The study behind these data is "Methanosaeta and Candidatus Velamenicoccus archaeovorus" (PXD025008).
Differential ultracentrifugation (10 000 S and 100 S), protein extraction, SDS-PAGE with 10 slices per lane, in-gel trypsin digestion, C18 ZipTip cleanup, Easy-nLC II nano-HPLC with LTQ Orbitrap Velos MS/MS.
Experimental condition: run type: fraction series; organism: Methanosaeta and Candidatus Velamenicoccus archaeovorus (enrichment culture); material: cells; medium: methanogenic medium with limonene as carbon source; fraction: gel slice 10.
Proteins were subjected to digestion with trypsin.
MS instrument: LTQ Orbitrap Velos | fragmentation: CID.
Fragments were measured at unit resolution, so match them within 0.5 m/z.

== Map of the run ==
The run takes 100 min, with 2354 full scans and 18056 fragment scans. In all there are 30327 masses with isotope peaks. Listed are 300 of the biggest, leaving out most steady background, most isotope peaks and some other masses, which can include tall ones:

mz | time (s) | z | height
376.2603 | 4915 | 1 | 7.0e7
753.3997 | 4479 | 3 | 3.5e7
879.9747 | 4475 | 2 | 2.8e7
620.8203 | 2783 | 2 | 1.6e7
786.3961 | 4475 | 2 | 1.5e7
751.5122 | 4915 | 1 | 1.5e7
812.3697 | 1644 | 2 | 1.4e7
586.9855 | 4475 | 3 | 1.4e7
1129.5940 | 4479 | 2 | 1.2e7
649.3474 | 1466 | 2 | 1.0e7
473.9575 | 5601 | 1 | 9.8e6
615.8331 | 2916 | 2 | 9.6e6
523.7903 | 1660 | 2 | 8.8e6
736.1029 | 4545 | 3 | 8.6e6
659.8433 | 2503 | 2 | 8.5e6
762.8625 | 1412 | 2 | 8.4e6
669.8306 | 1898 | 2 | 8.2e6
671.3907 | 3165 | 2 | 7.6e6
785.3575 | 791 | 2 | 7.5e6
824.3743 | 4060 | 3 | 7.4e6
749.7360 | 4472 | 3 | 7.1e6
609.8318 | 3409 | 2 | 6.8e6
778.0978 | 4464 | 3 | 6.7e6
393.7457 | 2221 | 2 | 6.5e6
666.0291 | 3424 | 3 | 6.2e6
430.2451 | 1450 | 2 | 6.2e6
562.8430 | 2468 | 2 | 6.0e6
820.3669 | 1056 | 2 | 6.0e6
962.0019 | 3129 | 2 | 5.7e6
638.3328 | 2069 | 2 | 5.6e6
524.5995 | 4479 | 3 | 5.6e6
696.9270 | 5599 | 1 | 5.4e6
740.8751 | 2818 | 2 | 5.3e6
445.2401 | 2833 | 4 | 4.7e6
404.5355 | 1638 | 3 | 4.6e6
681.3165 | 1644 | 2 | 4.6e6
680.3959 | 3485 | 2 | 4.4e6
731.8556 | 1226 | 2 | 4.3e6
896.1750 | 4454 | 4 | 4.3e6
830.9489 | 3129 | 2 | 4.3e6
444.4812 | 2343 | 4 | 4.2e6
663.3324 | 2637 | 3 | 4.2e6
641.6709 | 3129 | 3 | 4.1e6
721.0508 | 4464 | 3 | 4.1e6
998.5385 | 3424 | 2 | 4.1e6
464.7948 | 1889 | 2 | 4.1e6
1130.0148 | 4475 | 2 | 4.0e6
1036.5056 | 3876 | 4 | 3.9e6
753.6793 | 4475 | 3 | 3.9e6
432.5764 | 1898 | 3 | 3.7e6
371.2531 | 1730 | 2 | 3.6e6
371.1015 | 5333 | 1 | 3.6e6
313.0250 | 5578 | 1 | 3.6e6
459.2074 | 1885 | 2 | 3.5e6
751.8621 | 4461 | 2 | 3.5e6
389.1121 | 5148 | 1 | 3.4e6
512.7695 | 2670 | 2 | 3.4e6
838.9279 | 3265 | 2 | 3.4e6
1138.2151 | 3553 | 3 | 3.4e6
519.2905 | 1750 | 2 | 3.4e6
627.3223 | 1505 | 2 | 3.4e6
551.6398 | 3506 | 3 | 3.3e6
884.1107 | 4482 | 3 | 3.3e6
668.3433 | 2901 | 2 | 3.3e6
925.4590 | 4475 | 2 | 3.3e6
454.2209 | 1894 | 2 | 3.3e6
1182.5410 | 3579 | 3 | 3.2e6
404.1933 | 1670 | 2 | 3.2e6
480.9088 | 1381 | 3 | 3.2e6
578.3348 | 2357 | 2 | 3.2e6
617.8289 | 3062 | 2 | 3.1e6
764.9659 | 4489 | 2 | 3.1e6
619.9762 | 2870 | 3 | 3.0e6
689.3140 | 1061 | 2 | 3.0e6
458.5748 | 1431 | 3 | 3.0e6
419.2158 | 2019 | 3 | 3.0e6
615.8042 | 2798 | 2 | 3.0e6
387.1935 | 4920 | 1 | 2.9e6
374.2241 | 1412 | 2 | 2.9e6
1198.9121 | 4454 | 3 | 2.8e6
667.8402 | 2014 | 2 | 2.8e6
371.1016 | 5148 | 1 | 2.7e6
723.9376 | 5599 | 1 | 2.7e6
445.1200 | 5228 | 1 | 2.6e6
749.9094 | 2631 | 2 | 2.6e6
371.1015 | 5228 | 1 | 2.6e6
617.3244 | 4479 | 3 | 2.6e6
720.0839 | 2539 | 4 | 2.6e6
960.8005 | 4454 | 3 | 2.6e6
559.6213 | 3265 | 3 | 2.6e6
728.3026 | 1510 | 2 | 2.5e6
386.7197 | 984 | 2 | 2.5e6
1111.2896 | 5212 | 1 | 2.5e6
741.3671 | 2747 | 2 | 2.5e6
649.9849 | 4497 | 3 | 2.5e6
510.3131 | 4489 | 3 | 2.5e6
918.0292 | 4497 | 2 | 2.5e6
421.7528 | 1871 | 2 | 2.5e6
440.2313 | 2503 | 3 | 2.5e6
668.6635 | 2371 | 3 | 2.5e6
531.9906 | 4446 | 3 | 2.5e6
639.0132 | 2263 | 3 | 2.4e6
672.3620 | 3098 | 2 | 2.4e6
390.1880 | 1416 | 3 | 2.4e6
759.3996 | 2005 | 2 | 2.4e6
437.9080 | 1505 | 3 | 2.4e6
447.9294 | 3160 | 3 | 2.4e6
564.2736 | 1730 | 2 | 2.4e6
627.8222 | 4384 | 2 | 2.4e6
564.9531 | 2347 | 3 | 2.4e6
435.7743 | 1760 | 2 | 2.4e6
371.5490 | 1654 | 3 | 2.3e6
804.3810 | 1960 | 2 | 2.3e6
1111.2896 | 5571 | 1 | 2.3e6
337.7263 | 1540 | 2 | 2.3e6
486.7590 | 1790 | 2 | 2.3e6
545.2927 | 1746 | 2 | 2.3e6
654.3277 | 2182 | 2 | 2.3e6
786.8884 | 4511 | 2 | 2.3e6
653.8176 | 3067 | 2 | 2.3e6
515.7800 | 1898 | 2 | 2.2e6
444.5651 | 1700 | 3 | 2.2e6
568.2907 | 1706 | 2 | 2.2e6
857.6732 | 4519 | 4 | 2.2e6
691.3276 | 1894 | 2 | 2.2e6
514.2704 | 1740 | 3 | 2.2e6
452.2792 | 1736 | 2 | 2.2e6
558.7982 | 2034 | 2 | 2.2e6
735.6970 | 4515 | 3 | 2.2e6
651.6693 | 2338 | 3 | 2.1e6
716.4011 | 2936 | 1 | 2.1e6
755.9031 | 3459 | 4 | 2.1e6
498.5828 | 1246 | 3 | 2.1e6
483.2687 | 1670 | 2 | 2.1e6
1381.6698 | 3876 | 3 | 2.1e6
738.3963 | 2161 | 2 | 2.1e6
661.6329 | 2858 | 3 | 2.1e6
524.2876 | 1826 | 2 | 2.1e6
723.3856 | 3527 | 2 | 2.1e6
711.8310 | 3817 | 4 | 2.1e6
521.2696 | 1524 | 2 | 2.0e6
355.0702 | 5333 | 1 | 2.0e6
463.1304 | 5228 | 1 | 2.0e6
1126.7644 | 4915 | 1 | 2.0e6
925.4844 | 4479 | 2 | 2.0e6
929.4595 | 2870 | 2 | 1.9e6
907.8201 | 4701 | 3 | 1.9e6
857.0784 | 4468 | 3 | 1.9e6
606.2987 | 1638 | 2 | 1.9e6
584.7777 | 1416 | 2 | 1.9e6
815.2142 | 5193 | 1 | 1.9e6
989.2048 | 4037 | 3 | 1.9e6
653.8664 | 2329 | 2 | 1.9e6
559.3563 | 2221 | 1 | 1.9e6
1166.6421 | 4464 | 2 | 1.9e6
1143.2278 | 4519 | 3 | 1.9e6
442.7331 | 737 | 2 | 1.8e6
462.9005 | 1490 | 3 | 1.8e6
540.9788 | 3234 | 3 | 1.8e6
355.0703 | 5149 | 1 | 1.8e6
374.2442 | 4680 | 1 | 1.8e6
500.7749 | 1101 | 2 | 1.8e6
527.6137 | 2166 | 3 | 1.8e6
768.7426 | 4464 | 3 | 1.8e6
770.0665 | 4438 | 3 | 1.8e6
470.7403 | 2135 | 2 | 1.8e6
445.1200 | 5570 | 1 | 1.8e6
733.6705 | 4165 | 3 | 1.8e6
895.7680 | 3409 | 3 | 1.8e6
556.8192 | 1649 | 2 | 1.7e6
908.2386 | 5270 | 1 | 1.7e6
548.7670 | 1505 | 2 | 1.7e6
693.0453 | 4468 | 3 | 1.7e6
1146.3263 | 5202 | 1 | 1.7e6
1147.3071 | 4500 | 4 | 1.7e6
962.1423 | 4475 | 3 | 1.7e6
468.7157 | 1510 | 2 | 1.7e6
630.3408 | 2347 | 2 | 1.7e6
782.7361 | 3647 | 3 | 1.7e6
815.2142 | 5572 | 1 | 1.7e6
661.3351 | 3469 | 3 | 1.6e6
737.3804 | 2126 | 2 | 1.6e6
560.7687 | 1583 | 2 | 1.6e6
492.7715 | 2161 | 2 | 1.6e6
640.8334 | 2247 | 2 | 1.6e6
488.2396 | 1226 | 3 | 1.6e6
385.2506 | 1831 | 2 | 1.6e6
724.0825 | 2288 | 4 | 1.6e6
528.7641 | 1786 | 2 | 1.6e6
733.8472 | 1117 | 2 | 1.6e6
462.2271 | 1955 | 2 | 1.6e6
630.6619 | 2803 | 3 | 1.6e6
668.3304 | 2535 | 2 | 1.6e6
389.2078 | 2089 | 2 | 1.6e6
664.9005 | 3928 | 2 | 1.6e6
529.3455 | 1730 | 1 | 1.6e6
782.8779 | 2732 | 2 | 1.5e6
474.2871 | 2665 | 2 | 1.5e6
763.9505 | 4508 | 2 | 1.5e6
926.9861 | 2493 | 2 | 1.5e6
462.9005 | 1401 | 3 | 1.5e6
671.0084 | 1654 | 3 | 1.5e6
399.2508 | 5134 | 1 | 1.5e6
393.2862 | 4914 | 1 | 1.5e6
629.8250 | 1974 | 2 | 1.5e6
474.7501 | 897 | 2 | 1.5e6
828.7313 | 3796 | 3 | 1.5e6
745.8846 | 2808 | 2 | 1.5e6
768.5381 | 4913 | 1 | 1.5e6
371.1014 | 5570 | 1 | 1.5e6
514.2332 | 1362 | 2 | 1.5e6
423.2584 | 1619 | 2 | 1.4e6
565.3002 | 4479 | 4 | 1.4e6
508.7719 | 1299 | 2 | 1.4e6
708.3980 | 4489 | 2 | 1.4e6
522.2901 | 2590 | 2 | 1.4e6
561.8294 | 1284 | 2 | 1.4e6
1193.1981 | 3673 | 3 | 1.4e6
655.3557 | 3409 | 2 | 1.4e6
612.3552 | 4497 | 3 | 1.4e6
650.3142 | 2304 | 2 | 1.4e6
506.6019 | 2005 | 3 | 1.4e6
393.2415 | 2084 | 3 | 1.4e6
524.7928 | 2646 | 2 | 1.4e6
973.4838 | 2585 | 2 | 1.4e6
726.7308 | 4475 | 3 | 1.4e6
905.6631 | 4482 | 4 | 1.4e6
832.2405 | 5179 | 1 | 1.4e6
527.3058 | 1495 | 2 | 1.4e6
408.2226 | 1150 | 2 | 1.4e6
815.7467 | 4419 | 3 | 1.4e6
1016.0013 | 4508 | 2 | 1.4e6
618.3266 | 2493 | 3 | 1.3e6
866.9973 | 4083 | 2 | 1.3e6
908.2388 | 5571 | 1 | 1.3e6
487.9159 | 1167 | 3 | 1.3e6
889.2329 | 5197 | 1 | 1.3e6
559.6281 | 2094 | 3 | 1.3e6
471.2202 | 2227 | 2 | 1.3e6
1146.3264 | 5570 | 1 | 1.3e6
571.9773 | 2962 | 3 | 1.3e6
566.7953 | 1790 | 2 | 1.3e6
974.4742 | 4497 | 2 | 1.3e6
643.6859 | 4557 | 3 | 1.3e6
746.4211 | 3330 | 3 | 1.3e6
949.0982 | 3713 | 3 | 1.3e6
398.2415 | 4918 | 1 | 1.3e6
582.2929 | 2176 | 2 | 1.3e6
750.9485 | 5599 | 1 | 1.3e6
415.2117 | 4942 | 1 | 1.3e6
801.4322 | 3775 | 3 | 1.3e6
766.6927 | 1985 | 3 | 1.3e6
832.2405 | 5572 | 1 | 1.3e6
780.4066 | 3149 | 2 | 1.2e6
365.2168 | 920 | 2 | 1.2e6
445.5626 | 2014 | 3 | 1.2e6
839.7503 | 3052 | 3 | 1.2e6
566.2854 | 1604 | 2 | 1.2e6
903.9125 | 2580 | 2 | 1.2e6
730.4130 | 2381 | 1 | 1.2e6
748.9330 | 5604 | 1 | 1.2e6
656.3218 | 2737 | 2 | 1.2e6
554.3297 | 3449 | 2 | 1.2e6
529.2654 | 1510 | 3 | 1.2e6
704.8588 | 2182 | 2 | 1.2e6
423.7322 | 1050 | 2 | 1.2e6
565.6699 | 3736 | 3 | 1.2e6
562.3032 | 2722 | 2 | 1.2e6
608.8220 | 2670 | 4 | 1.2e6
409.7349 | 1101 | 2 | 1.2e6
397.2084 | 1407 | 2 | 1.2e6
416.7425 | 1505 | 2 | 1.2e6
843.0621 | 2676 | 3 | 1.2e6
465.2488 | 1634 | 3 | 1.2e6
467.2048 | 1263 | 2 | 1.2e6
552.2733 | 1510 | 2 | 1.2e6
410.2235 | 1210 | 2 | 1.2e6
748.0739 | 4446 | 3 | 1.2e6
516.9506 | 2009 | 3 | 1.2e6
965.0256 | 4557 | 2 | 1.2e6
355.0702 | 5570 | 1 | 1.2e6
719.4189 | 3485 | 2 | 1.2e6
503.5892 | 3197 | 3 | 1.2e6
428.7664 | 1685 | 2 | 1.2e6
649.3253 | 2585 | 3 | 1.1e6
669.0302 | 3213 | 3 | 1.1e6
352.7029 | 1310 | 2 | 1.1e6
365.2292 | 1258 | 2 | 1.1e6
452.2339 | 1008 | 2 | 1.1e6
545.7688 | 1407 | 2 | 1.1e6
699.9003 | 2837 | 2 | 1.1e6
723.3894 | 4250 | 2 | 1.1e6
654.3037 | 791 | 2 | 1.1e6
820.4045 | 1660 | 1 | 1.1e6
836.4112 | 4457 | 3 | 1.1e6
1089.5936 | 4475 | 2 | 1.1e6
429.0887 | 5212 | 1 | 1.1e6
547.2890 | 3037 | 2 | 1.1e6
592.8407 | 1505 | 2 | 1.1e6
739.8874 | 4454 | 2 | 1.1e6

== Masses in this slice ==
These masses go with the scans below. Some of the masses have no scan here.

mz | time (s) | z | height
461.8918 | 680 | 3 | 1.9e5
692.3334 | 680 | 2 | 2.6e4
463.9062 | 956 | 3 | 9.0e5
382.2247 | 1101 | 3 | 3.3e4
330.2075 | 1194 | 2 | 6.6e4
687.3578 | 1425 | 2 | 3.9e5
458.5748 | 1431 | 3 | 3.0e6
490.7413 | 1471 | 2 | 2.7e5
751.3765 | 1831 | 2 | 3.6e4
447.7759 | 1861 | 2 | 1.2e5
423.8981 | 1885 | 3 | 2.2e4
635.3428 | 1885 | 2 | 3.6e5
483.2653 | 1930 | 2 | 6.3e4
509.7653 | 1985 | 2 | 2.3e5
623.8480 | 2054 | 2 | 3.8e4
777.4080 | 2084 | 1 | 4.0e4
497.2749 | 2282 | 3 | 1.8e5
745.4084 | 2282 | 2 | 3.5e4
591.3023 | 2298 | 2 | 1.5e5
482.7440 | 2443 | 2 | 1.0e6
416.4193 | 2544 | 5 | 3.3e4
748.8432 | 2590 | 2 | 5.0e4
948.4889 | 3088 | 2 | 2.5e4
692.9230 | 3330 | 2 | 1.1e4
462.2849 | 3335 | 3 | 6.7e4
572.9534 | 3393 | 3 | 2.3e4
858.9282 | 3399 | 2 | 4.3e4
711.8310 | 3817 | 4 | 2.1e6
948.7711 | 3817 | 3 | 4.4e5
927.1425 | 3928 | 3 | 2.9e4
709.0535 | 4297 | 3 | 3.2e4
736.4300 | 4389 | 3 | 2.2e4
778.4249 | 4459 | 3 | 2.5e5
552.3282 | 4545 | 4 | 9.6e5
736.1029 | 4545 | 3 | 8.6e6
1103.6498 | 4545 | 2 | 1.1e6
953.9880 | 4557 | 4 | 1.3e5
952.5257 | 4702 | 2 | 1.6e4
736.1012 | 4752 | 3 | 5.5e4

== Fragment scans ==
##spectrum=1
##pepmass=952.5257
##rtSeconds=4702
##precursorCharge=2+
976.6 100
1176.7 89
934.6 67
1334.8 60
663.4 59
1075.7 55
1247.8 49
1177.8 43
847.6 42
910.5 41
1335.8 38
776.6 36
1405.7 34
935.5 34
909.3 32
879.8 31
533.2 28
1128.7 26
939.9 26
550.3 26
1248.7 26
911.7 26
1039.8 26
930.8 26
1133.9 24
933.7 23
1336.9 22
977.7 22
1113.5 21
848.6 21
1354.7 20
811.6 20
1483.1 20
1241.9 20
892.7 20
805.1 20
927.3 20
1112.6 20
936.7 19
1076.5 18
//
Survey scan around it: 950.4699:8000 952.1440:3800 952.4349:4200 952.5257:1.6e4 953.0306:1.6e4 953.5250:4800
Proposed peptides:
- VGLTGAASATVEALIQQFK, probability 0.99
Annotated peaks: [(550.3, "y4"), (663.4, "y5"), (776.6, "y6"), (847.6, "y7"), (848.6, "y7 13C"), (910.5, "b11-H2O"), (976.6, "y8"), (977.7, "y8 13C"), (1075.7, "y9"), (1076.5, "y9 13C"), (1128.7, "b13"), (1176.7, "y10"), (1177.8, "y10 13C"), (1241.9, "b14"), (1247.8, "y11"), (1248.7, "y11 13C"), (1334.8, "y12"), (1335.8, "y12 13C"), (1354.7, "b15"), (1405.7, "y13")]

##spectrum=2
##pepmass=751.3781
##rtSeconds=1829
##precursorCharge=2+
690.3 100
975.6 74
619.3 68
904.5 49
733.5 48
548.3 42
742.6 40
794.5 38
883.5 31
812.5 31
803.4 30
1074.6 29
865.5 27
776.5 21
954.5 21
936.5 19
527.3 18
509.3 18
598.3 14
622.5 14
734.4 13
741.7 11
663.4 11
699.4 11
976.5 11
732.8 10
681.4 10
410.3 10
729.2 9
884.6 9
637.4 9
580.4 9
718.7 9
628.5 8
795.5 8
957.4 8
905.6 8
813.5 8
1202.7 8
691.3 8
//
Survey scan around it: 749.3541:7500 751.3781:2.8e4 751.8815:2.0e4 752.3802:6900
Proposed peptides:
- EVAQVATIAAN[Deamidated]GDNK, probability 0.65
- EVAQVATIAANGDN[Deamidated]K, probability 0.30
Same sequence; the site is what is uncertain.
Annotated peaks (best match): [(410.3, "b4-H2O"), (509.3, "b5-H2O"), (527.3, "b5"), (548.3, "y5"), (580.4, "b6-H2O"), (598.3, "b6"), (619.3, "y6"), (628.5, "y13-H2O++"), (637.4, "y13++"), (681.4, "b7-H2O"), (690.3, "y7"), (691.3, "y7 13C"), (699.4, "b7"), (742.6, "prec-H2O++"), (794.5, "b8-H2O"), (795.5, "b8-H2O 13C"), (803.4, "y8"), (812.5, "b8"), (813.5, "b8 13C"), (865.5, "b9-H2O"), (883.5, "b9"), (884.6, "b9 13C"), (904.5, "y9"), (905.6, "y9 13C"), (936.5, "b10-H2O"), (954.5, "b10"), (957.4, "y10-H2O"), (975.6, "y10"), (976.5, "y10 13C"), (1074.6, "y11"), (1202.7, "y12")]

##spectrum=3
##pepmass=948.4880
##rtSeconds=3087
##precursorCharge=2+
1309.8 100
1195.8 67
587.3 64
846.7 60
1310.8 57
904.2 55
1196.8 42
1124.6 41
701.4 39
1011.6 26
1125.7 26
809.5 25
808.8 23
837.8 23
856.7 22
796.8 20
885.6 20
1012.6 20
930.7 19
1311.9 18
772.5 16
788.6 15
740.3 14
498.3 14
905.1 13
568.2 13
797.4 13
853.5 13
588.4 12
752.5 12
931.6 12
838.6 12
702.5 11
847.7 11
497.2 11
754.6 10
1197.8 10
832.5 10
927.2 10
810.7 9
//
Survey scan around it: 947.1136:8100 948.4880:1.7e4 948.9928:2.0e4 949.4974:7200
Proposed peptides:
- ALGKPTGDLSALANPDAVDA, probability 0.99
Annotated peaks: [(587.3, "y6"), (588.4, "y6 13C"), (701.4, "y7"), (702.5, "y7 13C"), (772.5, "y8"), (846.7, "b18++"), (853.5, "b9"), (856.7, "y18++"), (885.6, "y9"), (904.2, "b19++ or y19-H2O++"), (1011.6, "b11"), (1012.6, "b11 13C"), (1124.6, "b12"), (1125.7, "b12 13C"), (1195.8, "b13"), (1196.8, "b13 13C"), (1309.8, "b14"), (1310.8, "b14 13C")]

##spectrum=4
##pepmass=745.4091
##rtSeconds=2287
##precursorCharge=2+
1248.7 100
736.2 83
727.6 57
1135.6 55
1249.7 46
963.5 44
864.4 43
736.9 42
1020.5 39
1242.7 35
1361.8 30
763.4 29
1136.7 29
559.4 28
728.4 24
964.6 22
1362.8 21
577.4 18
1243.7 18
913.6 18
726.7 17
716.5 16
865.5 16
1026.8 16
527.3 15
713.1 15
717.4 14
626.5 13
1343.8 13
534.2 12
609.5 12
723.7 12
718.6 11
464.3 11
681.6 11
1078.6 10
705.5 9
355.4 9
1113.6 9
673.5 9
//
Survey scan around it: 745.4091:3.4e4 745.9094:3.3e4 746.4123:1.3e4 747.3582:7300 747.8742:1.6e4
Proposed peptides:
- KILGDVTGEISETK, probability 0.99
Annotated peaks: [(355.4, "b3"), (464.3, "y4"), (527.3, "b5"), (559.4, "y5-H2O or y11-H2O++"), (577.4, "y5"), (609.5, "b6-NH3"), (626.5, "b6"), (681.6, "y13++"), (727.6, "b7"), (728.4, "b7 13C"), (736.2, "prec-H2O++"), (763.4, "y7"), (864.4, "y8"), (865.5, "y8 13C"), (913.6, "b9"), (963.5, "y9"), (964.6, "y9 13C"), (1026.8, "b10"), (1078.6, "y10"), (1113.6, "b11"), (1135.6, "y11"), (1136.7, "y11 13C"), (1242.7, "b12"), (1243.7, "b12 13C"), (1248.7, "y12"), (1249.7, "y12 13C"), (1343.8, "b13"), (1361.8, "y13"), (1362.8, "y13 13C")]

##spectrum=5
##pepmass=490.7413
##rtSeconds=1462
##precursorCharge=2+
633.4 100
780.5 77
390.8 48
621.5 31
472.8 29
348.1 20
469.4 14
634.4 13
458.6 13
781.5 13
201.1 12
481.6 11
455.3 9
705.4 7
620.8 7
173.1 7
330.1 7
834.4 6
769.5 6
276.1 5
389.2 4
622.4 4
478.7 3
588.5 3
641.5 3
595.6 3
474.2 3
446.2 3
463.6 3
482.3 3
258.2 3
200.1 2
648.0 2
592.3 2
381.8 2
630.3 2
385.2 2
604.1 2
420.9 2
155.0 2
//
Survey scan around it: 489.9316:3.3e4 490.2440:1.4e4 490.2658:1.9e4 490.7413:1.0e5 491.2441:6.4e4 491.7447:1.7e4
Proposed peptides:
- AEM[Oxidation]PFIEK, probability 0.99
Annotated peaks: [(173.1, "a2"), (201.1, "b2"), (258.2, "y2-H2O"), (276.1, "y2"), (330.1, "b3-H2O"), (348.1, "b3"), (389.2, "y3"), (390.8, "y6++"), (455.3, "y7++"), (481.6, "prec-H2O++"), (592.3, "b5"), (633.4, "y5"), (634.4, "y5 13C"), (705.4, "b6"), (780.5, "y6"), (781.5, "y6 13C"), (834.4, "b7")]

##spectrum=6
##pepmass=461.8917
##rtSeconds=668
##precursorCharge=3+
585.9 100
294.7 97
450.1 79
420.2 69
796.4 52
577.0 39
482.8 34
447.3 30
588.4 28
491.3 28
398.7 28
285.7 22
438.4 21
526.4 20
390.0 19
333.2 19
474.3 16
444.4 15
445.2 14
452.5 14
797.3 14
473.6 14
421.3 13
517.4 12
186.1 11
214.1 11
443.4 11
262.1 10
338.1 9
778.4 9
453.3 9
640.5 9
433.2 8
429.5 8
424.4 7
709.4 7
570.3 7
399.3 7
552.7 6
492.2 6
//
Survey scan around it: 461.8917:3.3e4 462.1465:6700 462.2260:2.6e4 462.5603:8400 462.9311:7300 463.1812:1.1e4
Proposed peptides:
- NVVHGSDSPASASR, probability 0.99
Annotated peaks: [(186.1, "a2"), (214.1, "b2"), (262.1, "y2"), (294.7, "y6++"), (333.2, "y3"), (338.1, "y7++"), (398.7, "b8++"), (420.2, "y4"), (421.3, "y4 13C"), (433.2, "b4-NH3"), (438.4, "b9-H2O++"), (447.3, "b9++"), (482.8, "b10++"), (491.3, "y5"), (492.2, "y5 13C"), (517.4, "b11-H2O++"), (526.4, "b11++"), (552.7, "b12-H2O++"), (570.3, "y6-H2O"), (577.0, "y12-H2O++"), (585.9, "y12++"), (588.4, "y6"), (709.4, "b7"), (796.4, "b8"), (797.3, "b8 13C")]

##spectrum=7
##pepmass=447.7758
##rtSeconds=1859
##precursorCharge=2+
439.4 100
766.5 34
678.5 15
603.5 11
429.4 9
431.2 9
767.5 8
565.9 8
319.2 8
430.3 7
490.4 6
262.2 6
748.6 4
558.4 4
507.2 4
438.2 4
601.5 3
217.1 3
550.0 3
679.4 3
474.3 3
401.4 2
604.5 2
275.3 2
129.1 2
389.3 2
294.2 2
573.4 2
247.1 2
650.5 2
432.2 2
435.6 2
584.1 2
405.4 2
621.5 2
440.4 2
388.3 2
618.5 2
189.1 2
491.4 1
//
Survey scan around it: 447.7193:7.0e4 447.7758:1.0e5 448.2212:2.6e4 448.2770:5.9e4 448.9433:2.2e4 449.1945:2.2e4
Proposed peptides:
- KYLPVFK, probability 0.80
- none of these, probability 0.20
Annotated peaks: [(275.3, "b2-NH3"), (294.2, "y2"), (388.3, "b3-NH3"), (405.4, "b3"), (490.4, "y4"), (491.4, "y4 13C"), (601.5, "b5"), (603.5, "y5"), (604.5, "y5 13C"), (748.6, "b6"), (766.5, "y6"), (767.5, "y6 13C")]

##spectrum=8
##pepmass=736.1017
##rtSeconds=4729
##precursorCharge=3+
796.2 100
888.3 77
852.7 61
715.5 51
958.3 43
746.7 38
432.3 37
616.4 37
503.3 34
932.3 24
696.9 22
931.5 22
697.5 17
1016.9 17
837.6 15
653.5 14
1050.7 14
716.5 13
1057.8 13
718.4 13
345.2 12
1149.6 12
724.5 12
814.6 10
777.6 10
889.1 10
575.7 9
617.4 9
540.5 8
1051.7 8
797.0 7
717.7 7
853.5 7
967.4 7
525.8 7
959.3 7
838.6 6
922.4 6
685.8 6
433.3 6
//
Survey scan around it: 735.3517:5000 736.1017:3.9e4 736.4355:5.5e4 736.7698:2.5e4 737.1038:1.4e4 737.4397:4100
Proposed peptides:
- ALGAQVIALNVVNEVVIASAVR, probability 0.99
Annotated peaks: [(345.2, "y3"), (432.3, "y4"), (433.3, "y4 13C"), (503.3, "y5"), (525.8, "b11++"), (540.5, "b6"), (575.7, "b12++"), (616.4, "y6"), (617.4, "y6 13C"), (653.5, "b7"), (685.8, "y13++"), (696.9, "b14++"), (715.5, "y7"), (716.5, "y7 13C"), (724.5, "b8"), (746.7, "b15++"), (777.6, "y15++"), (796.2, "b16++"), (814.6, "y8"), (837.6, "b9"), (838.6, "b9 13C"), (852.7, "b17++"), (888.3, "b18++"), (922.4, "b19-H2O++"), (931.5, "b19++"), (958.3, "b20-H2O++"), (967.4, "b20++"), (1016.9, "b21++"), (1050.7, "b11"), (1051.7, "b11 13C"), (1057.8, "y10"), (1149.6, "b12")]

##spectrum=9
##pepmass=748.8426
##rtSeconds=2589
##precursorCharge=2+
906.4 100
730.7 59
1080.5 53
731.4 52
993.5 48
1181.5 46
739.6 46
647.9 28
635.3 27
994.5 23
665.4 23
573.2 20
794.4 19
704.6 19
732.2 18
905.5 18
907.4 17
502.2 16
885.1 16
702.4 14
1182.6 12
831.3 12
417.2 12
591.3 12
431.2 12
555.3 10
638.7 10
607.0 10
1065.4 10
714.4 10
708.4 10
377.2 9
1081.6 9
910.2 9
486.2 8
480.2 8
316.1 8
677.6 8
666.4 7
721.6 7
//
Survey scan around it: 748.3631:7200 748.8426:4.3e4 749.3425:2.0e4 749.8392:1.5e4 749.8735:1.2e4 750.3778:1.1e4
Proposed peptides:
- MALTSSPEAEAMMK, probability 0.90
Annotated peaks: [(316.1, "b3"), (417.2, "b4"), (480.2, "y4"), (486.2, "b5-H2O"), (573.2, "b6-H2O"), (591.3, "b6"), (647.9, "y12++"), (739.6, "prec-H2O++"), (906.4, "y8"), (907.4, "y8 13C"), (993.5, "y9"), (994.5, "y9 13C"), (1080.5, "y10"), (1081.6, "y10 13C"), (1181.5, "y11"), (1182.6, "y11 13C")]

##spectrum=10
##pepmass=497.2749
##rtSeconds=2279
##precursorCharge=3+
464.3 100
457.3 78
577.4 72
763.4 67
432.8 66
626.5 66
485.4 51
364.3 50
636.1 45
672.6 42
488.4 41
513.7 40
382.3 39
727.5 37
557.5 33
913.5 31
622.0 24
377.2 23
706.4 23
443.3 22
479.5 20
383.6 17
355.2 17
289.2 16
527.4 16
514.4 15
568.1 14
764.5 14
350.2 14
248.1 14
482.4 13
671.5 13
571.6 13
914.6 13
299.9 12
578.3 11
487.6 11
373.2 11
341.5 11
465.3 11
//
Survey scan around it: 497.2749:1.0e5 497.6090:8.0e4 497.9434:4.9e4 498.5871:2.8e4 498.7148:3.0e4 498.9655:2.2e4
The same neutral mass as scan 4, at another charge and at about the same time. The peaks in common include scan 4's b5, b6, b7, b9, y4, y5 and y7.
Proposed peptides:
- KILGDVTGEISETK, probability 0.99
Annotated peaks: [(248.1, "y2"), (289.2, "y5++"), (355.2, "b3 or b7-H2O++"), (364.3, "b7++"), (377.2, "y3"), (382.3, "y7++"), (432.8, "y8++"), (457.3, "b9++"), (464.3, "y4"), (465.3, "y4 13C"), (482.4, "y9++"), (513.7, "b10++"), (527.4, "b5"), (557.5, "b11++"), (577.4, "y5"), (578.3, "y5 13C"), (622.0, "b12++"), (626.5, "b6"), (672.6, "b13++"), (706.4, "y6"), (727.5, "b7"), (763.4, "y7"), (764.5, "y7 13C"), (913.5, "b9"), (914.6, "b9 13C")]

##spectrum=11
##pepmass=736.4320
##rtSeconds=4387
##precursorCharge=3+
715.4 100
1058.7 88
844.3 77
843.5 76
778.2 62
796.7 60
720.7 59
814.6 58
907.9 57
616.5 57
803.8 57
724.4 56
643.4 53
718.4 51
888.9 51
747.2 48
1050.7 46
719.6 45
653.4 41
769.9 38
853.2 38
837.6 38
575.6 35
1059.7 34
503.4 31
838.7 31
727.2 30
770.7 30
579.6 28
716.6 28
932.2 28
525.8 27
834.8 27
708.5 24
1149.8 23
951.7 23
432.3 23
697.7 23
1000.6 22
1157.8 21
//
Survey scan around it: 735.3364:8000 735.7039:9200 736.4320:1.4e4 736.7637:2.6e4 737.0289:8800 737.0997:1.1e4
Against scan 8, the neutral mass is about 0.99 Da heavier. Recurring here: scan 8's b12, b12++, b17++, y4, y5, y6, y7 and y8.
Proposed peptides:
- ALGAQVIALNVVN[Deamidated]EVVIASAVR, probability 0.95
Annotated peaks: [(432.3, "y4"), (503.4, "y5"), (525.8, "b11++"), (575.6, "b12++"), (579.6, "y11++"), (616.5, "y6"), (653.4, "b7"), (697.7, "b14++"), (715.4, "y7"), (716.6, "y7 13C"), (724.4, "b8"), (747.2, "b15++"), (778.2, "y15++"), (796.7, "b16++"), (814.6, "y8"), (834.8, "y16++"), (837.6, "b9"), (844.3, "b17-H2O++"), (853.2, "b17++"), (888.9, "b18++"), (932.2, "b19++"), (951.7, "b10"), (1050.7, "b11"), (1058.7, "y10"), (1059.7, "y10 13C"), (1149.8, "b12"), (1157.8, "y11")]

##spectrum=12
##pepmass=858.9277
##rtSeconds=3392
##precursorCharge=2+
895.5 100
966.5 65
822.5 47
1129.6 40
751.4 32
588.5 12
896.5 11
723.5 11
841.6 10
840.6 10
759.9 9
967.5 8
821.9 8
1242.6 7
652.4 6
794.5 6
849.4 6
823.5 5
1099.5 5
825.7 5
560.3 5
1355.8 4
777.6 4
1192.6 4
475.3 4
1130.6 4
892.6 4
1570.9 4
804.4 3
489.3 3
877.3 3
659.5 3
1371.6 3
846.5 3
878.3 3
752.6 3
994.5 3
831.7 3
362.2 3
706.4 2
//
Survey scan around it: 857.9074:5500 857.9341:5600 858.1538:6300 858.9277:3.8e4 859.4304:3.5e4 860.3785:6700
Proposed peptides:
- VVFELYAPSDAYSQK, probability 0.99
Annotated peaks: [(362.2, "y3"), (475.3, "b4"), (560.3, "a5"), (588.5, "b5"), (723.5, "a6"), (751.4, "b6"), (759.9, "y13++"), (794.5, "a7"), (804.4, "b7-H2O"), (822.5, "b7"), (823.5, "b7 13C"), (895.5, "y8"), (896.5, "y8 13C"), (966.5, "y9"), (967.5, "y9 13C"), (1129.6, "y10"), (1130.6, "y10 13C"), (1192.6, "b11"), (1242.6, "y11"), (1355.8, "b12"), (1371.6, "y12"), (1570.9, "b14")]

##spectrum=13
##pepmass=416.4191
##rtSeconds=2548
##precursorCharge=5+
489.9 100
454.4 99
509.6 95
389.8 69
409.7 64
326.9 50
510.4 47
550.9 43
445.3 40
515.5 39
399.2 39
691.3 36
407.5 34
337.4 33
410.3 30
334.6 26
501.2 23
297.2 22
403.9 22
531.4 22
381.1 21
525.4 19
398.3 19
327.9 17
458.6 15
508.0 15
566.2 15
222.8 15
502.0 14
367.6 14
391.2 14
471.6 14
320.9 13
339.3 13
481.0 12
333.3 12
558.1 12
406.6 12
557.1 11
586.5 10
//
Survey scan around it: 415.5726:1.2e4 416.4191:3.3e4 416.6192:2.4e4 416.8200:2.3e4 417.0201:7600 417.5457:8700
Proposed peptides: not identified

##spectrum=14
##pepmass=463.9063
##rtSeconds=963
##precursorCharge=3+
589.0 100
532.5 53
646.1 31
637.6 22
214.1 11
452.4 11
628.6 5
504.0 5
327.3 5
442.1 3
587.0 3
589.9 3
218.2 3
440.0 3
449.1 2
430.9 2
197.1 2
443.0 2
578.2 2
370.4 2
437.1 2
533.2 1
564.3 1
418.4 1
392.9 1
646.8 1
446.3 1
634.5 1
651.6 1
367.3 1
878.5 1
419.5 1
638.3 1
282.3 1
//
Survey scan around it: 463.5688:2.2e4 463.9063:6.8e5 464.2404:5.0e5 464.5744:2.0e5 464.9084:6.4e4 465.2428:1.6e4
Proposed peptides:
- VNLGKPM[Oxidation]SEAEAK, probability 0.99
Annotated peaks: [(197.1, "b2-NH3"), (214.1, "b2"), (218.2, "y2"), (327.3, "b3"), (440.0, "y8++"), (504.0, "y9++"), (532.5, "y10++"), (587.0, "b11++"), (589.0, "y11++"), (646.1, "y12++"), (878.5, "y8")]

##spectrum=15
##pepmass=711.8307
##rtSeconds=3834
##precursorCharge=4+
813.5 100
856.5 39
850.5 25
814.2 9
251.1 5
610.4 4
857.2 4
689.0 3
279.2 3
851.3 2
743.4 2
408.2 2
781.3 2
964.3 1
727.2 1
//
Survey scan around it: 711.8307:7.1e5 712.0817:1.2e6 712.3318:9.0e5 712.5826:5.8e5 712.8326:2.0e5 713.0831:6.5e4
Proposed peptides:
- DYEPLYHPDYVFDQVEQADKTGSK, probability 0.90
Annotated peaks: [(251.1, "a2"), (279.2, "b2"), (408.2, "b3"), (689.0, "y18+++"), (743.4, "y19+++"), (781.3, "b6"), (813.5, "y21+++"), (850.5, "y22-NH3+++ or y22-H2O+++"), (856.5, "y22+++")]

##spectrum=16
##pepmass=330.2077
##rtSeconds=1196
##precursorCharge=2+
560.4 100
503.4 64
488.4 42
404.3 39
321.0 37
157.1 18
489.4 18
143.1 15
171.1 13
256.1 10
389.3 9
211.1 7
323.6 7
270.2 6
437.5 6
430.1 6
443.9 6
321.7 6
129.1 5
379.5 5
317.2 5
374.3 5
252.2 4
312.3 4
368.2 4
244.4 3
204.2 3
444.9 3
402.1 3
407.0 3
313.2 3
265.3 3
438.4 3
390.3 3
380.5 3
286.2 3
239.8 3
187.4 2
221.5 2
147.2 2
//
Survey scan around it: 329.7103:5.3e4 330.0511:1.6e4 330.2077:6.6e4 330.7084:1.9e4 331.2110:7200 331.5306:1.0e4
Proposed peptides:
- VGVSLGK, probability 0.99
Annotated peaks: [(147.2, "y1"), (157.1, "b2"), (204.2, "y2"), (256.1, "b3"), (317.2, "y3"), (321.0, "prec-H2O++"), (404.3, "y4"), (503.4, "y5"), (560.4, "y6")]

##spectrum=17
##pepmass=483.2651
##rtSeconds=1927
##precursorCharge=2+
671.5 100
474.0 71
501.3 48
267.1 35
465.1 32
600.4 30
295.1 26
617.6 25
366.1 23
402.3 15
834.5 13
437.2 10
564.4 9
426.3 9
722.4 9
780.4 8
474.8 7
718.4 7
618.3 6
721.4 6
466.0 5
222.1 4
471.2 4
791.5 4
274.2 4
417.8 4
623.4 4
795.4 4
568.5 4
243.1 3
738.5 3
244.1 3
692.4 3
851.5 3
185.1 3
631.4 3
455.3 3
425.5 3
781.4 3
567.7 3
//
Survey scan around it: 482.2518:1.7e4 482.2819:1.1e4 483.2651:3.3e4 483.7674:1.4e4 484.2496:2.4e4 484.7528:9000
Proposed peptides:
- MYAVVQVR, probability 0.99
Annotated peaks: [(267.1, "a2"), (274.2, "y2"), (295.1, "b2"), (366.1, "b3"), (402.3, "y3"), (417.8, "y7++"), (437.2, "a4"), (465.1, "b4"), (466.0, "b4 13C"), (474.0, "prec-H2O++"), (501.3, "y4"), (564.4, "b5"), (600.4, "y5"), (671.5, "y6"), (692.4, "b6"), (791.5, "b7"), (834.5, "y7")]

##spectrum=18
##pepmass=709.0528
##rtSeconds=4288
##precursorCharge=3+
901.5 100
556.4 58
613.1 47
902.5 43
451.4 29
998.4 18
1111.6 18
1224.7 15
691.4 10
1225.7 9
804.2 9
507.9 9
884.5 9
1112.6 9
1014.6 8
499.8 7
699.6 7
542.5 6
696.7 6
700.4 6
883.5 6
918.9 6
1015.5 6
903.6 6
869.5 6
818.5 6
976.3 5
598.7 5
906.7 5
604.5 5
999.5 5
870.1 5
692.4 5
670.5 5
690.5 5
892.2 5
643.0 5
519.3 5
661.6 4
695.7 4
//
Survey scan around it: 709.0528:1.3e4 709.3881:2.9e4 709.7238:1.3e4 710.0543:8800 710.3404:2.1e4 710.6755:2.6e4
Proposed peptides:
- KVVEEDAINILPVWMVNR, probability 0.99
Annotated peaks: [(451.4, "y7++"), (499.8, "b9++"), (507.9, "y8++"), (519.3, "y4"), (556.4, "b10++"), (613.1, "b11++"), (661.6, "b12++"), (700.4, "b6"), (804.2, "b14++"), (869.5, "b15++"), (883.5, "y7-H2O"), (884.5, "b8"), (901.5, "y7"), (902.5, "y7 13C"), (976.3, "b17++"), (998.4, "b9"), (999.5, "b9 13C"), (1014.6, "y8"), (1015.5, "y8 13C"), (1111.6, "b10"), (1112.6, "b10 13C"), (1224.7, "b11"), (1225.7, "b11 13C")]

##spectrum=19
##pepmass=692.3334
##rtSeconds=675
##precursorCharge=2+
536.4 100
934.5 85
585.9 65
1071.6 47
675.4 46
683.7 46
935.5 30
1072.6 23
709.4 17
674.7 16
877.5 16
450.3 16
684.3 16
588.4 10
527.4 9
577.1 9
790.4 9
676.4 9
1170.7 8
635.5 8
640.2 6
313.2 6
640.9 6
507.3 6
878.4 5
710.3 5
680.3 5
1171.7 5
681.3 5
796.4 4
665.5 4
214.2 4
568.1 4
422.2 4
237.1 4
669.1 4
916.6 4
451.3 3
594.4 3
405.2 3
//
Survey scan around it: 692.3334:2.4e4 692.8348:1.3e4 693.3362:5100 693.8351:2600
The same neutral mass as scan 6, at another charge and at about the same time. Recurring here: scan 6's b2, b7, b8, y6 and y12++.
Proposed peptides:
- NVVHGSDSPASASR, probability 0.99
Annotated peaks: [(214.2, "b2"), (313.2, "b3"), (422.2, "a4"), (450.3, "b4"), (451.3, "b4 13C"), (507.3, "b5"), (527.4, "y11-H2O++"), (536.4, "y11++"), (577.1, "y12-H2O++"), (585.9, "y12++"), (588.4, "y6"), (594.4, "b6"), (635.5, "y13++"), (675.4, "y7"), (676.4, "y7 13C"), (683.7, "prec-H2O++"), (709.4, "b7"), (710.3, "b7 13C"), (790.4, "y8"), (796.4, "b8"), (877.5, "y9"), (878.4, "y9 13C"), (916.6, "y10-H2O"), (934.5, "y10"), (935.5, "y10 13C"), (1071.6, "y11"), (1072.6, "y11 13C"), (1170.7, "y12"), (1171.7, "y12 13C")]

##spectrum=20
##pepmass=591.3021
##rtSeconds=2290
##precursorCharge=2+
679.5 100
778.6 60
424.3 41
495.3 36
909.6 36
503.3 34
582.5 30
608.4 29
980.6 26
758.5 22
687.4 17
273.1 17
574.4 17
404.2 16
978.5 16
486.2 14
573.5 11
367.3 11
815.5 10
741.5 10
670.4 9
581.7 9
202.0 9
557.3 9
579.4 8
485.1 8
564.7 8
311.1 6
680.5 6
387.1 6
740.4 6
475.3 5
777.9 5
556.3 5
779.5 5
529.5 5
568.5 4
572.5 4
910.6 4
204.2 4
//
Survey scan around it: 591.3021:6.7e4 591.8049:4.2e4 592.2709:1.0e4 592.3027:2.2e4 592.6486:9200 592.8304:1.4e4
Proposed peptides:
- SNAMVAIAGYGK, probability 0.99
Annotated peaks: [(202.0, "b2"), (204.2, "y2"), (273.1, "b3"), (367.3, "y3"), (387.1, "b4-NH3"), (404.2, "b4"), (424.3, "y4"), (475.3, "a5"), (486.2, "b5-NH3"), (495.3, "y5"), (503.3, "b5"), (556.3, "b6-H2O"), (557.3, "b6-NH3"), (574.4, "b6"), (582.5, "prec-H2O++"), (608.4, "y6"), (670.4, "b7-NH3"), (679.5, "y7"), (680.5, "y7 13C"), (687.4, "b7"), (740.4, "b8-H2O"), (741.5, "b8-NH3"), (758.5, "b8"), (778.6, "y8"), (779.5, "y8 13C"), (815.5, "b9"), (909.6, "y9"), (910.6, "y9 13C"), (978.5, "b10"), (980.6, "y10")]

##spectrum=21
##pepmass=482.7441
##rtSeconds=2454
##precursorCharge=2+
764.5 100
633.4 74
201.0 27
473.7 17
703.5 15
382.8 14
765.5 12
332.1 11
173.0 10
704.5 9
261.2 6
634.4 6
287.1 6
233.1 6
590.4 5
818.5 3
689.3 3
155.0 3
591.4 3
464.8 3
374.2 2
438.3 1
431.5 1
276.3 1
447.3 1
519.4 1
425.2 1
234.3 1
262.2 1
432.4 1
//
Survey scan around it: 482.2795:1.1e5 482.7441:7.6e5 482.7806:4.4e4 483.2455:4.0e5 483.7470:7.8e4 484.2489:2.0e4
Compared with scan 5, this peptide measures about 15.99 Da lighter. The peaks in common include that scan's b2, y2 and y5. Shifted by that mass, divided by the ion's charge: that scan's b3 to 332.1, b6 to 689.3, b7 to 818.5, y6 to 764.5, y6++ to 382.8.
Proposed peptides:
- AEMPFIEK, probability 0.99
Annotated peaks: [(173.0, "a2"), (201.0, "b2"), (276.3, "y2"), (332.1, "b3"), (382.8, "y6++"), (473.7, "prec-H2O++"), (633.4, "y5"), (634.4, "y5 13C"), (689.3, "b6"), (764.5, "y6"), (765.5, "y6 13C"), (818.5, "b7")]

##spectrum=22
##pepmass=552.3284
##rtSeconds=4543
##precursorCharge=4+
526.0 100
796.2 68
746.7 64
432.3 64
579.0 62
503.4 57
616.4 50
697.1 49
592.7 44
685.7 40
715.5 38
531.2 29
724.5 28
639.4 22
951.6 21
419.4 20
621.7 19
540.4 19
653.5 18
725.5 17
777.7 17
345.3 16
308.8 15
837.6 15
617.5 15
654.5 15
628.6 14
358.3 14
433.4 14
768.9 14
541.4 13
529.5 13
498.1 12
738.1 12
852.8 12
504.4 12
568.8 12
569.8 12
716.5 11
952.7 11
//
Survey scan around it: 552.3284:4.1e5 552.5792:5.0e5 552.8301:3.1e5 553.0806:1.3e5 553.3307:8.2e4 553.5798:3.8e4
Same neutral mass as scan 8, in a different charge state, but 3 min earlier. The peaks in common include scan 8's b17++, y3, y4, y5, y6, y7, y13++ and y15++.
Proposed peptides:
- ALGAQVIALNVVNEVVIASAVR, probability 0.99
Annotated peaks: [(308.8, "y6++"), (345.3, "y3"), (358.3, "y7++"), (432.3, "y4"), (433.4, "y4 13C"), (503.4, "y5"), (504.4, "y5 13C"), (526.0, "b11++"), (529.5, "y10++"), (540.4, "b6"), (579.0, "y11++"), (616.4, "y6"), (617.5, "y6 13C"), (628.6, "y12++"), (653.5, "b7"), (685.7, "y13++"), (697.1, "b14++"), (715.5, "y7"), (716.5, "y7 13C"), (724.5, "b8"), (725.5, "b8 13C"), (746.7, "b15++"), (777.7, "y15++"), (796.2, "b16++"), (837.6, "b9"), (852.8, "b17++"), (951.6, "b10"), (952.7, "b10 13C")]

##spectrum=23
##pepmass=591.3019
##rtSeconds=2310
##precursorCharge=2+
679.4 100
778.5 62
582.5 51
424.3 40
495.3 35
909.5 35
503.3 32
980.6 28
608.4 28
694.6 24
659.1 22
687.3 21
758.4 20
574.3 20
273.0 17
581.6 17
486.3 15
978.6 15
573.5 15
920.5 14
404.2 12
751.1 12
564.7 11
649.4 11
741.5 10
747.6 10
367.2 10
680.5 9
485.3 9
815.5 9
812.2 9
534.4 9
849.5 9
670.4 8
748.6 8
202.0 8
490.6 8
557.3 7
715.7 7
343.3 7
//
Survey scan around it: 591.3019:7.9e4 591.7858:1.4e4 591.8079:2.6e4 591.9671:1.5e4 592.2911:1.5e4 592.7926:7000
Same precursor as scan 20 and at about the same time. Recurring here: that scan's y3, y4, y5, y6, y7, y8, y9 and y10.
Proposed peptides:
- SNAMVAIAGYGK, probability 0.99
Annotated peaks: [(202.0, "b2"), (273.0, "b3"), (367.2, "y3"), (404.2, "b4"), (424.3, "y4"), (485.3, "b5-H2O"), (486.3, "b5-NH3"), (490.6, "y10++"), (495.3, "y5"), (503.3, "b5"), (557.3, "b6-NH3"), (574.3, "b6"), (582.5, "prec-H2O++"), (608.4, "y6"), (670.4, "b7-NH3"), (679.4, "y7"), (680.5, "y7 13C"), (687.3, "b7"), (741.5, "b8-NH3"), (758.4, "b8"), (778.5, "y8"), (815.5, "b9"), (909.5, "y9"), (978.6, "b10"), (980.6, "y10")]

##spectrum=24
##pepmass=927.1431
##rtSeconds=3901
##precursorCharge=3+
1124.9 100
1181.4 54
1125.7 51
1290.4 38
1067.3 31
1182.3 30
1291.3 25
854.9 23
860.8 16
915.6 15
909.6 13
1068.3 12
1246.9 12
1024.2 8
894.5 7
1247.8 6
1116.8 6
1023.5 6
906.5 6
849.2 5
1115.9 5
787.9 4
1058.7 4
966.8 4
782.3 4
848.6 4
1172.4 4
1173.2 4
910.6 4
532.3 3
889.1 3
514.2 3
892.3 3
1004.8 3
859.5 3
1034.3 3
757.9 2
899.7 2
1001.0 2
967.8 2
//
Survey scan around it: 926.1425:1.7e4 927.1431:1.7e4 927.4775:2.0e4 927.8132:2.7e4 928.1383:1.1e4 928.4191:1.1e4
Proposed peptides:
- VTSMIDSNDTLEFLVNTNATKPQIK, probability 0.90
Annotated peaks: [(514.2, "b5-H2O"), (532.3, "b5"), (848.6, "b8"), (854.9, "y23-NH3+++ or y23-H2O+++"), (860.8, "y23+++"), (899.7, "y8"), (966.8, "y17++"), (1023.5, "y18++"), (1067.3, "y19++"), (1124.9, "y20++"), (1181.4, "y21++"), (1246.9, "y22++"), (1290.4, "y23++")]

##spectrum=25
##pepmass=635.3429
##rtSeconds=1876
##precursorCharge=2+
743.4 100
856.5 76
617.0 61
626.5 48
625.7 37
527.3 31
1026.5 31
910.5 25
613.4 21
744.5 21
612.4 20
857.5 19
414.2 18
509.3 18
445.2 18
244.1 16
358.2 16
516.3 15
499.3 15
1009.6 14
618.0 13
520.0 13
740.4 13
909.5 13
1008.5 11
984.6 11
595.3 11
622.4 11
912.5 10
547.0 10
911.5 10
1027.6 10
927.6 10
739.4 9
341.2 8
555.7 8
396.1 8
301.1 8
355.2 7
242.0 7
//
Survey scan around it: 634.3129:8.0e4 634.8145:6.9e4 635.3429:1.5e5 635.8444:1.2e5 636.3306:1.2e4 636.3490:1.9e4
Proposed peptides:
- IGDGALINASNPK, probability 0.99
Annotated peaks: [(244.1, "y2"), (341.2, "y3-NH3"), (358.2, "y3"), (396.1, "b5-H2O"), (414.2, "b5"), (445.2, "y4"), (499.3, "y5-NH3 or a6"), (509.3, "b6-H2O"), (516.3, "y5"), (527.3, "b6"), (622.4, "b7-H2O"), (626.5, "prec-H2O++"), (743.4, "y7"), (744.5, "y7 13C"), (856.5, "y8"), (857.5, "y8 13C"), (909.5, "y9-H2O"), (910.5, "y9-NH3"), (911.5, "y9-NH3 13C"), (912.5, "b10"), (927.6, "y9"), (984.6, "y10"), (1008.5, "b11-H2O"), (1009.6, "b11-NH3"), (1026.5, "b11"), (1027.6, "b11 13C")]

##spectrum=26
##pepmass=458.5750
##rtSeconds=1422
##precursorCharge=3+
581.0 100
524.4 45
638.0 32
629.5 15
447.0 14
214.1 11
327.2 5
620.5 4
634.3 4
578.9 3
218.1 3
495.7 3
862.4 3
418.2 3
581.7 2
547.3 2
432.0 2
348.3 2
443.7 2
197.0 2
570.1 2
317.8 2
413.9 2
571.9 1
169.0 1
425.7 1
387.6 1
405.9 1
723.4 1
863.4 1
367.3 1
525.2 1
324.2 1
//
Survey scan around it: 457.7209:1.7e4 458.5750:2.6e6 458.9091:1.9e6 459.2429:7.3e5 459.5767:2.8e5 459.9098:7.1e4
Relative to scan 14, this peptide measures about 15.99 Da lighter. Shared peaks include scan 14's b2, b3 and y2. Moved by the same mass, divided by the ion's charge: that scan's b11++ to 578.9, y8 to 862.4, y8++ to 432.0, y9++ to 495.7, y10++ to 524.4.
Proposed peptides:
- VNLGKPMSEAEAK, probability 0.99
Annotated peaks: [(197.0, "b2-NH3"), (214.1, "b2"), (218.1, "y2"), (317.8, "y6++"), (327.2, "b3"), (418.2, "y4"), (432.0, "y8++"), (495.7, "y9++"), (524.4, "y10++"), (547.3, "y5"), (578.9, "b11++"), (581.0, "y11++"), (629.5, "y12-NH3++"), (634.3, "y6"), (638.0, "y12++"), (862.4, "y8"), (863.4, "y8 13C")]

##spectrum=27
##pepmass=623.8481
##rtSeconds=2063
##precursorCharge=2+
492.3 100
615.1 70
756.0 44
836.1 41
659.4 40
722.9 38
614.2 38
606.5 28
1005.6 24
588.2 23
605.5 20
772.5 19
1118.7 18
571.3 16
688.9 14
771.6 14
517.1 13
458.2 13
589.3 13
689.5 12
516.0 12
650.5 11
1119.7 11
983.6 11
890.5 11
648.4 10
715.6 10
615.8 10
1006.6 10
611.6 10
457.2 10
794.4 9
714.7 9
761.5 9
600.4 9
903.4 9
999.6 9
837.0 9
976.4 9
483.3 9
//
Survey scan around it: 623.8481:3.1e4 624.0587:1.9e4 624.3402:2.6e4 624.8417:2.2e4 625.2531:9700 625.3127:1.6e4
Proposed peptides: none found

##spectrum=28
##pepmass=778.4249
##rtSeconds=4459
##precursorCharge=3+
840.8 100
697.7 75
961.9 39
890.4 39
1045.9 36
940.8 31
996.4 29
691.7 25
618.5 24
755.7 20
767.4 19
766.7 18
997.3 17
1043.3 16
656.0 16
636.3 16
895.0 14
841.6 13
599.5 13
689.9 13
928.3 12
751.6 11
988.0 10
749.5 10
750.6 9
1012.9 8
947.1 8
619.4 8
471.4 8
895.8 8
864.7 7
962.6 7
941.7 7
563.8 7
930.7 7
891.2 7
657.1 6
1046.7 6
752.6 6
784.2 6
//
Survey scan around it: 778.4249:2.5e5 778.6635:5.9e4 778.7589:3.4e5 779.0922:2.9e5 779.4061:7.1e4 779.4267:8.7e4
Proposed peptides:
- ENPLTVLGQAIANAGPREEVVR, probability 0.99
Annotated peaks: [(471.4, "y8++"), (563.8, "y10++"), (599.5, "y11++"), (636.3, "b6-H2O"), (656.0, "y12++"), (691.7, "y13++ or y20-H2O+++"), (697.7, "y20+++"), (749.5, "b7-H2O"), (755.7, "y14++"), (767.4, "b7"), (784.2, "y15++"), (840.8, "y16++"), (890.4, "y17++"), (940.8, "y18++"), (1045.9, "y20++")]

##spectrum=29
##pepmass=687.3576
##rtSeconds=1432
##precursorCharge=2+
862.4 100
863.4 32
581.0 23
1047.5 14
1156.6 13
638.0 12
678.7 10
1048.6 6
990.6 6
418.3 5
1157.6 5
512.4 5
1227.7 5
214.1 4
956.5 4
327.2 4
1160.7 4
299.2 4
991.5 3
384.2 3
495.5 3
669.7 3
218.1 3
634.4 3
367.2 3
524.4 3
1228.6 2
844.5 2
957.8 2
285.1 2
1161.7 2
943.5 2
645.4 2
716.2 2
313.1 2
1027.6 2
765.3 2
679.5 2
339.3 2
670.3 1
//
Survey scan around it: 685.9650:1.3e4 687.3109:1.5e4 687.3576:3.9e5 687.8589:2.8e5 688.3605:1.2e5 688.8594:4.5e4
The same neutral mass as scan 26, at another charge and at about the same time. Recurring here: that scan's b3, y2, y4, y6, y8, y10++, y11++ and y12++.
Proposed peptides:
- VNLGKPMSEAEAK, probability 0.99
Annotated peaks: [(214.1, "b2"), (218.1, "y2"), (299.2, "a3"), (327.2, "b3"), (367.2, "b4-NH3"), (384.2, "b4"), (418.3, "y4"), (495.5, "b5-NH3"), (512.4, "b5"), (524.4, "y10++"), (581.0, "y11++"), (634.4, "y6"), (638.0, "y12++"), (678.7, "prec-H2O++"), (844.5, "y8-H2O"), (862.4, "y8"), (863.4, "y8 13C"), (956.5, "b9"), (990.6, "y9"), (991.5, "y9 13C"), (1027.6, "b10"), (1047.5, "y10"), (1048.6, "y10 13C"), (1156.6, "b11"), (1157.6, "b11 13C"), (1160.7, "y11"), (1161.7, "y11 13C"), (1227.7, "b12"), (1228.6, "b12 13C")]

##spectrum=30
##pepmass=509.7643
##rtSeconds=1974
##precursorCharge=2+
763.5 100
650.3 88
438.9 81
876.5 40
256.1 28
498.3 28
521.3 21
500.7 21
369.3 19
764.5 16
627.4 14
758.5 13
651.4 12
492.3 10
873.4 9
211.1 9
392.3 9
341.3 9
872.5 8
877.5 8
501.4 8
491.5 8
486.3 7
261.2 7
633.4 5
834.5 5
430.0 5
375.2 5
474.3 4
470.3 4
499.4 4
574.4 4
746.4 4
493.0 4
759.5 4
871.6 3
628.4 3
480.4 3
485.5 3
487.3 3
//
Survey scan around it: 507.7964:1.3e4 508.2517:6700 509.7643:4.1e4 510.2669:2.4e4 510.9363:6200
Proposed peptides:
- AAILEEMNK, probability 0.99
Annotated peaks: [(256.1, "b3"), (261.2, "y2"), (341.3, "a4"), (369.3, "b4"), (375.2, "y3-NH3"), (392.3, "y3"), (438.9, "y7++"), (470.3, "a5"), (474.3, "y8++"), (480.4, "b5-H2O"), (498.3, "b5"), (499.4, "b5 13C"), (500.7, "prec-H2O++"), (521.3, "y4"), (627.4, "b6"), (628.4, "b6 13C"), (650.3, "y5"), (651.4, "y5 13C"), (746.4, "y6-NH3"), (758.5, "b7"), (759.5, "b7 13C"), (763.5, "y6"), (764.5, "y6 13C"), (872.5, "b8"), (876.5, "y7"), (877.5, "y7 13C")]

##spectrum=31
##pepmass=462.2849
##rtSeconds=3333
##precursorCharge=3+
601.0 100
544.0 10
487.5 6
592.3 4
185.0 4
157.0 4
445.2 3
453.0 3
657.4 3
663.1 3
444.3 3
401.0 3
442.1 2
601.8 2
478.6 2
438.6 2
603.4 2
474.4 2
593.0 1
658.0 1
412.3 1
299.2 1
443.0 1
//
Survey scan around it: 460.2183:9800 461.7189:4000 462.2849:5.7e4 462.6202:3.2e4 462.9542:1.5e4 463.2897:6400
Proposed peptides:
- ALNIEKLELTLK, probability 0.99
Annotated peaks: [(185.0, "b2"), (299.2, "b3"), (412.3, "b4"), (474.4, "y4"), (487.5, "y8++"), (544.0, "y9++"), (601.0, "y10++"), (603.4, "y5"), (657.4, "y11++")]

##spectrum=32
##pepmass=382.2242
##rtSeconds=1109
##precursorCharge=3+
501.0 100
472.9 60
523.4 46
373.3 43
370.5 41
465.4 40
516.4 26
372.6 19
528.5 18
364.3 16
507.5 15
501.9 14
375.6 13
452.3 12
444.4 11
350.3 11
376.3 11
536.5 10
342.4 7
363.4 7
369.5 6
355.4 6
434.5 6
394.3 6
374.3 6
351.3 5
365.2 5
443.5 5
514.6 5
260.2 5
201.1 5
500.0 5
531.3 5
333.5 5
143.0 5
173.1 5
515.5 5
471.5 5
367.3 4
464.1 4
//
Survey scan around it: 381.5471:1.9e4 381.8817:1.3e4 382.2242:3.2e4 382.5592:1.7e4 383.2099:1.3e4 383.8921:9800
Proposed peptides:
- EAVTNVSALIK, probability 0.90
- MNIRQEILK, probability 0.05
The evidence is split between these peptides.
Annotated peaks (best match): [(173.1, "a2"), (201.1, "b2"), (260.2, "y2"), (372.6, "y7++"), (373.3, "y3"), (374.3, "y3 13C"), (444.4, "y4"), (472.9, "y9++"), (531.3, "y5")]

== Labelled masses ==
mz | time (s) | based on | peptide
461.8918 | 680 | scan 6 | NVVHGSDSPASASR
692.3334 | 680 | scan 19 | NVVHGSDSPASASR
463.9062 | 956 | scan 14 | VNLGKPM[Oxidation]SEAEAK
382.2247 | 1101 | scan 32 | EAVTNVSALIK
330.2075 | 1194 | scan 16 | VGVSLGK
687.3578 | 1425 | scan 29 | VNLGKPMSEAEAK
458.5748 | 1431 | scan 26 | VNLGKPMSEAEAK
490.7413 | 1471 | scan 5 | AEM[Oxidation]PFIEK
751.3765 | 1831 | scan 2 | EVAQVATIAAN[Deamidated]GDNK (site uncertain)
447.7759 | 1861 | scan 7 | KYLPVFK (uncertain)
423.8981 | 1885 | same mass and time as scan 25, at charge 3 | IGDGALINASNPK
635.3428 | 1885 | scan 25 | IGDGALINASNPK
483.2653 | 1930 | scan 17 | MYAVVQVR
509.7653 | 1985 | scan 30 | AAILEEMNK
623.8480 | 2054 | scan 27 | unassigned
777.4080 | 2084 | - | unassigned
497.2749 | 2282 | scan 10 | KILGDVTGEISETK
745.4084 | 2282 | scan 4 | KILGDVTGEISETK
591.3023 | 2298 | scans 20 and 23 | SNAMVAIAGYGK
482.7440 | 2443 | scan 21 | AEMPFIEK
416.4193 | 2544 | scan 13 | unassigned
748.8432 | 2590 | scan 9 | MALTSSPEAEAMMK
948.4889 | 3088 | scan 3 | ALGKPTGDLSALANPDAVDA
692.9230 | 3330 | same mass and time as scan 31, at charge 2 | ALNIEKLELTLK
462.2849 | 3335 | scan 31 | ALNIEKLELTLK
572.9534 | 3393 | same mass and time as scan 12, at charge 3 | VVFELYAPSDAYSQK
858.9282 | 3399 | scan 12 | VVFELYAPSDAYSQK
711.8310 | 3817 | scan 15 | DYEPLYHPDYVFDQVEQADKTGSK
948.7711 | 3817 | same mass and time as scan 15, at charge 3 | DYEPLYHPDYVFDQVEQADKTGSK
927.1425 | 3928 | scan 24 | VTSMIDSNDTLEFLVNTNATKPQIK
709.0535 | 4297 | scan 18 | KVVEEDAINILPVWMVNR
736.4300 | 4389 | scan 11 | ALGAQVIALNVVN[Deamidated]EVVIASAVR
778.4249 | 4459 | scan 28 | ENPLTVLGQAIANAGPREEVVR
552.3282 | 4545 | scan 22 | ALGAQVIALNVVNEVVIASAVR
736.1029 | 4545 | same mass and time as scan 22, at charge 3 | ALGAQVIALNVVNEVVIASAVR
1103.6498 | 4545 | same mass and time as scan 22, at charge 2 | ALGAQVIALNVVNEVVIASAVR
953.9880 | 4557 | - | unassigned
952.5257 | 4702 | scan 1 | VGLTGAASATVEALIQQFK
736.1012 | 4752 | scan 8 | ALGAQVIALNVVNEVVIASAVR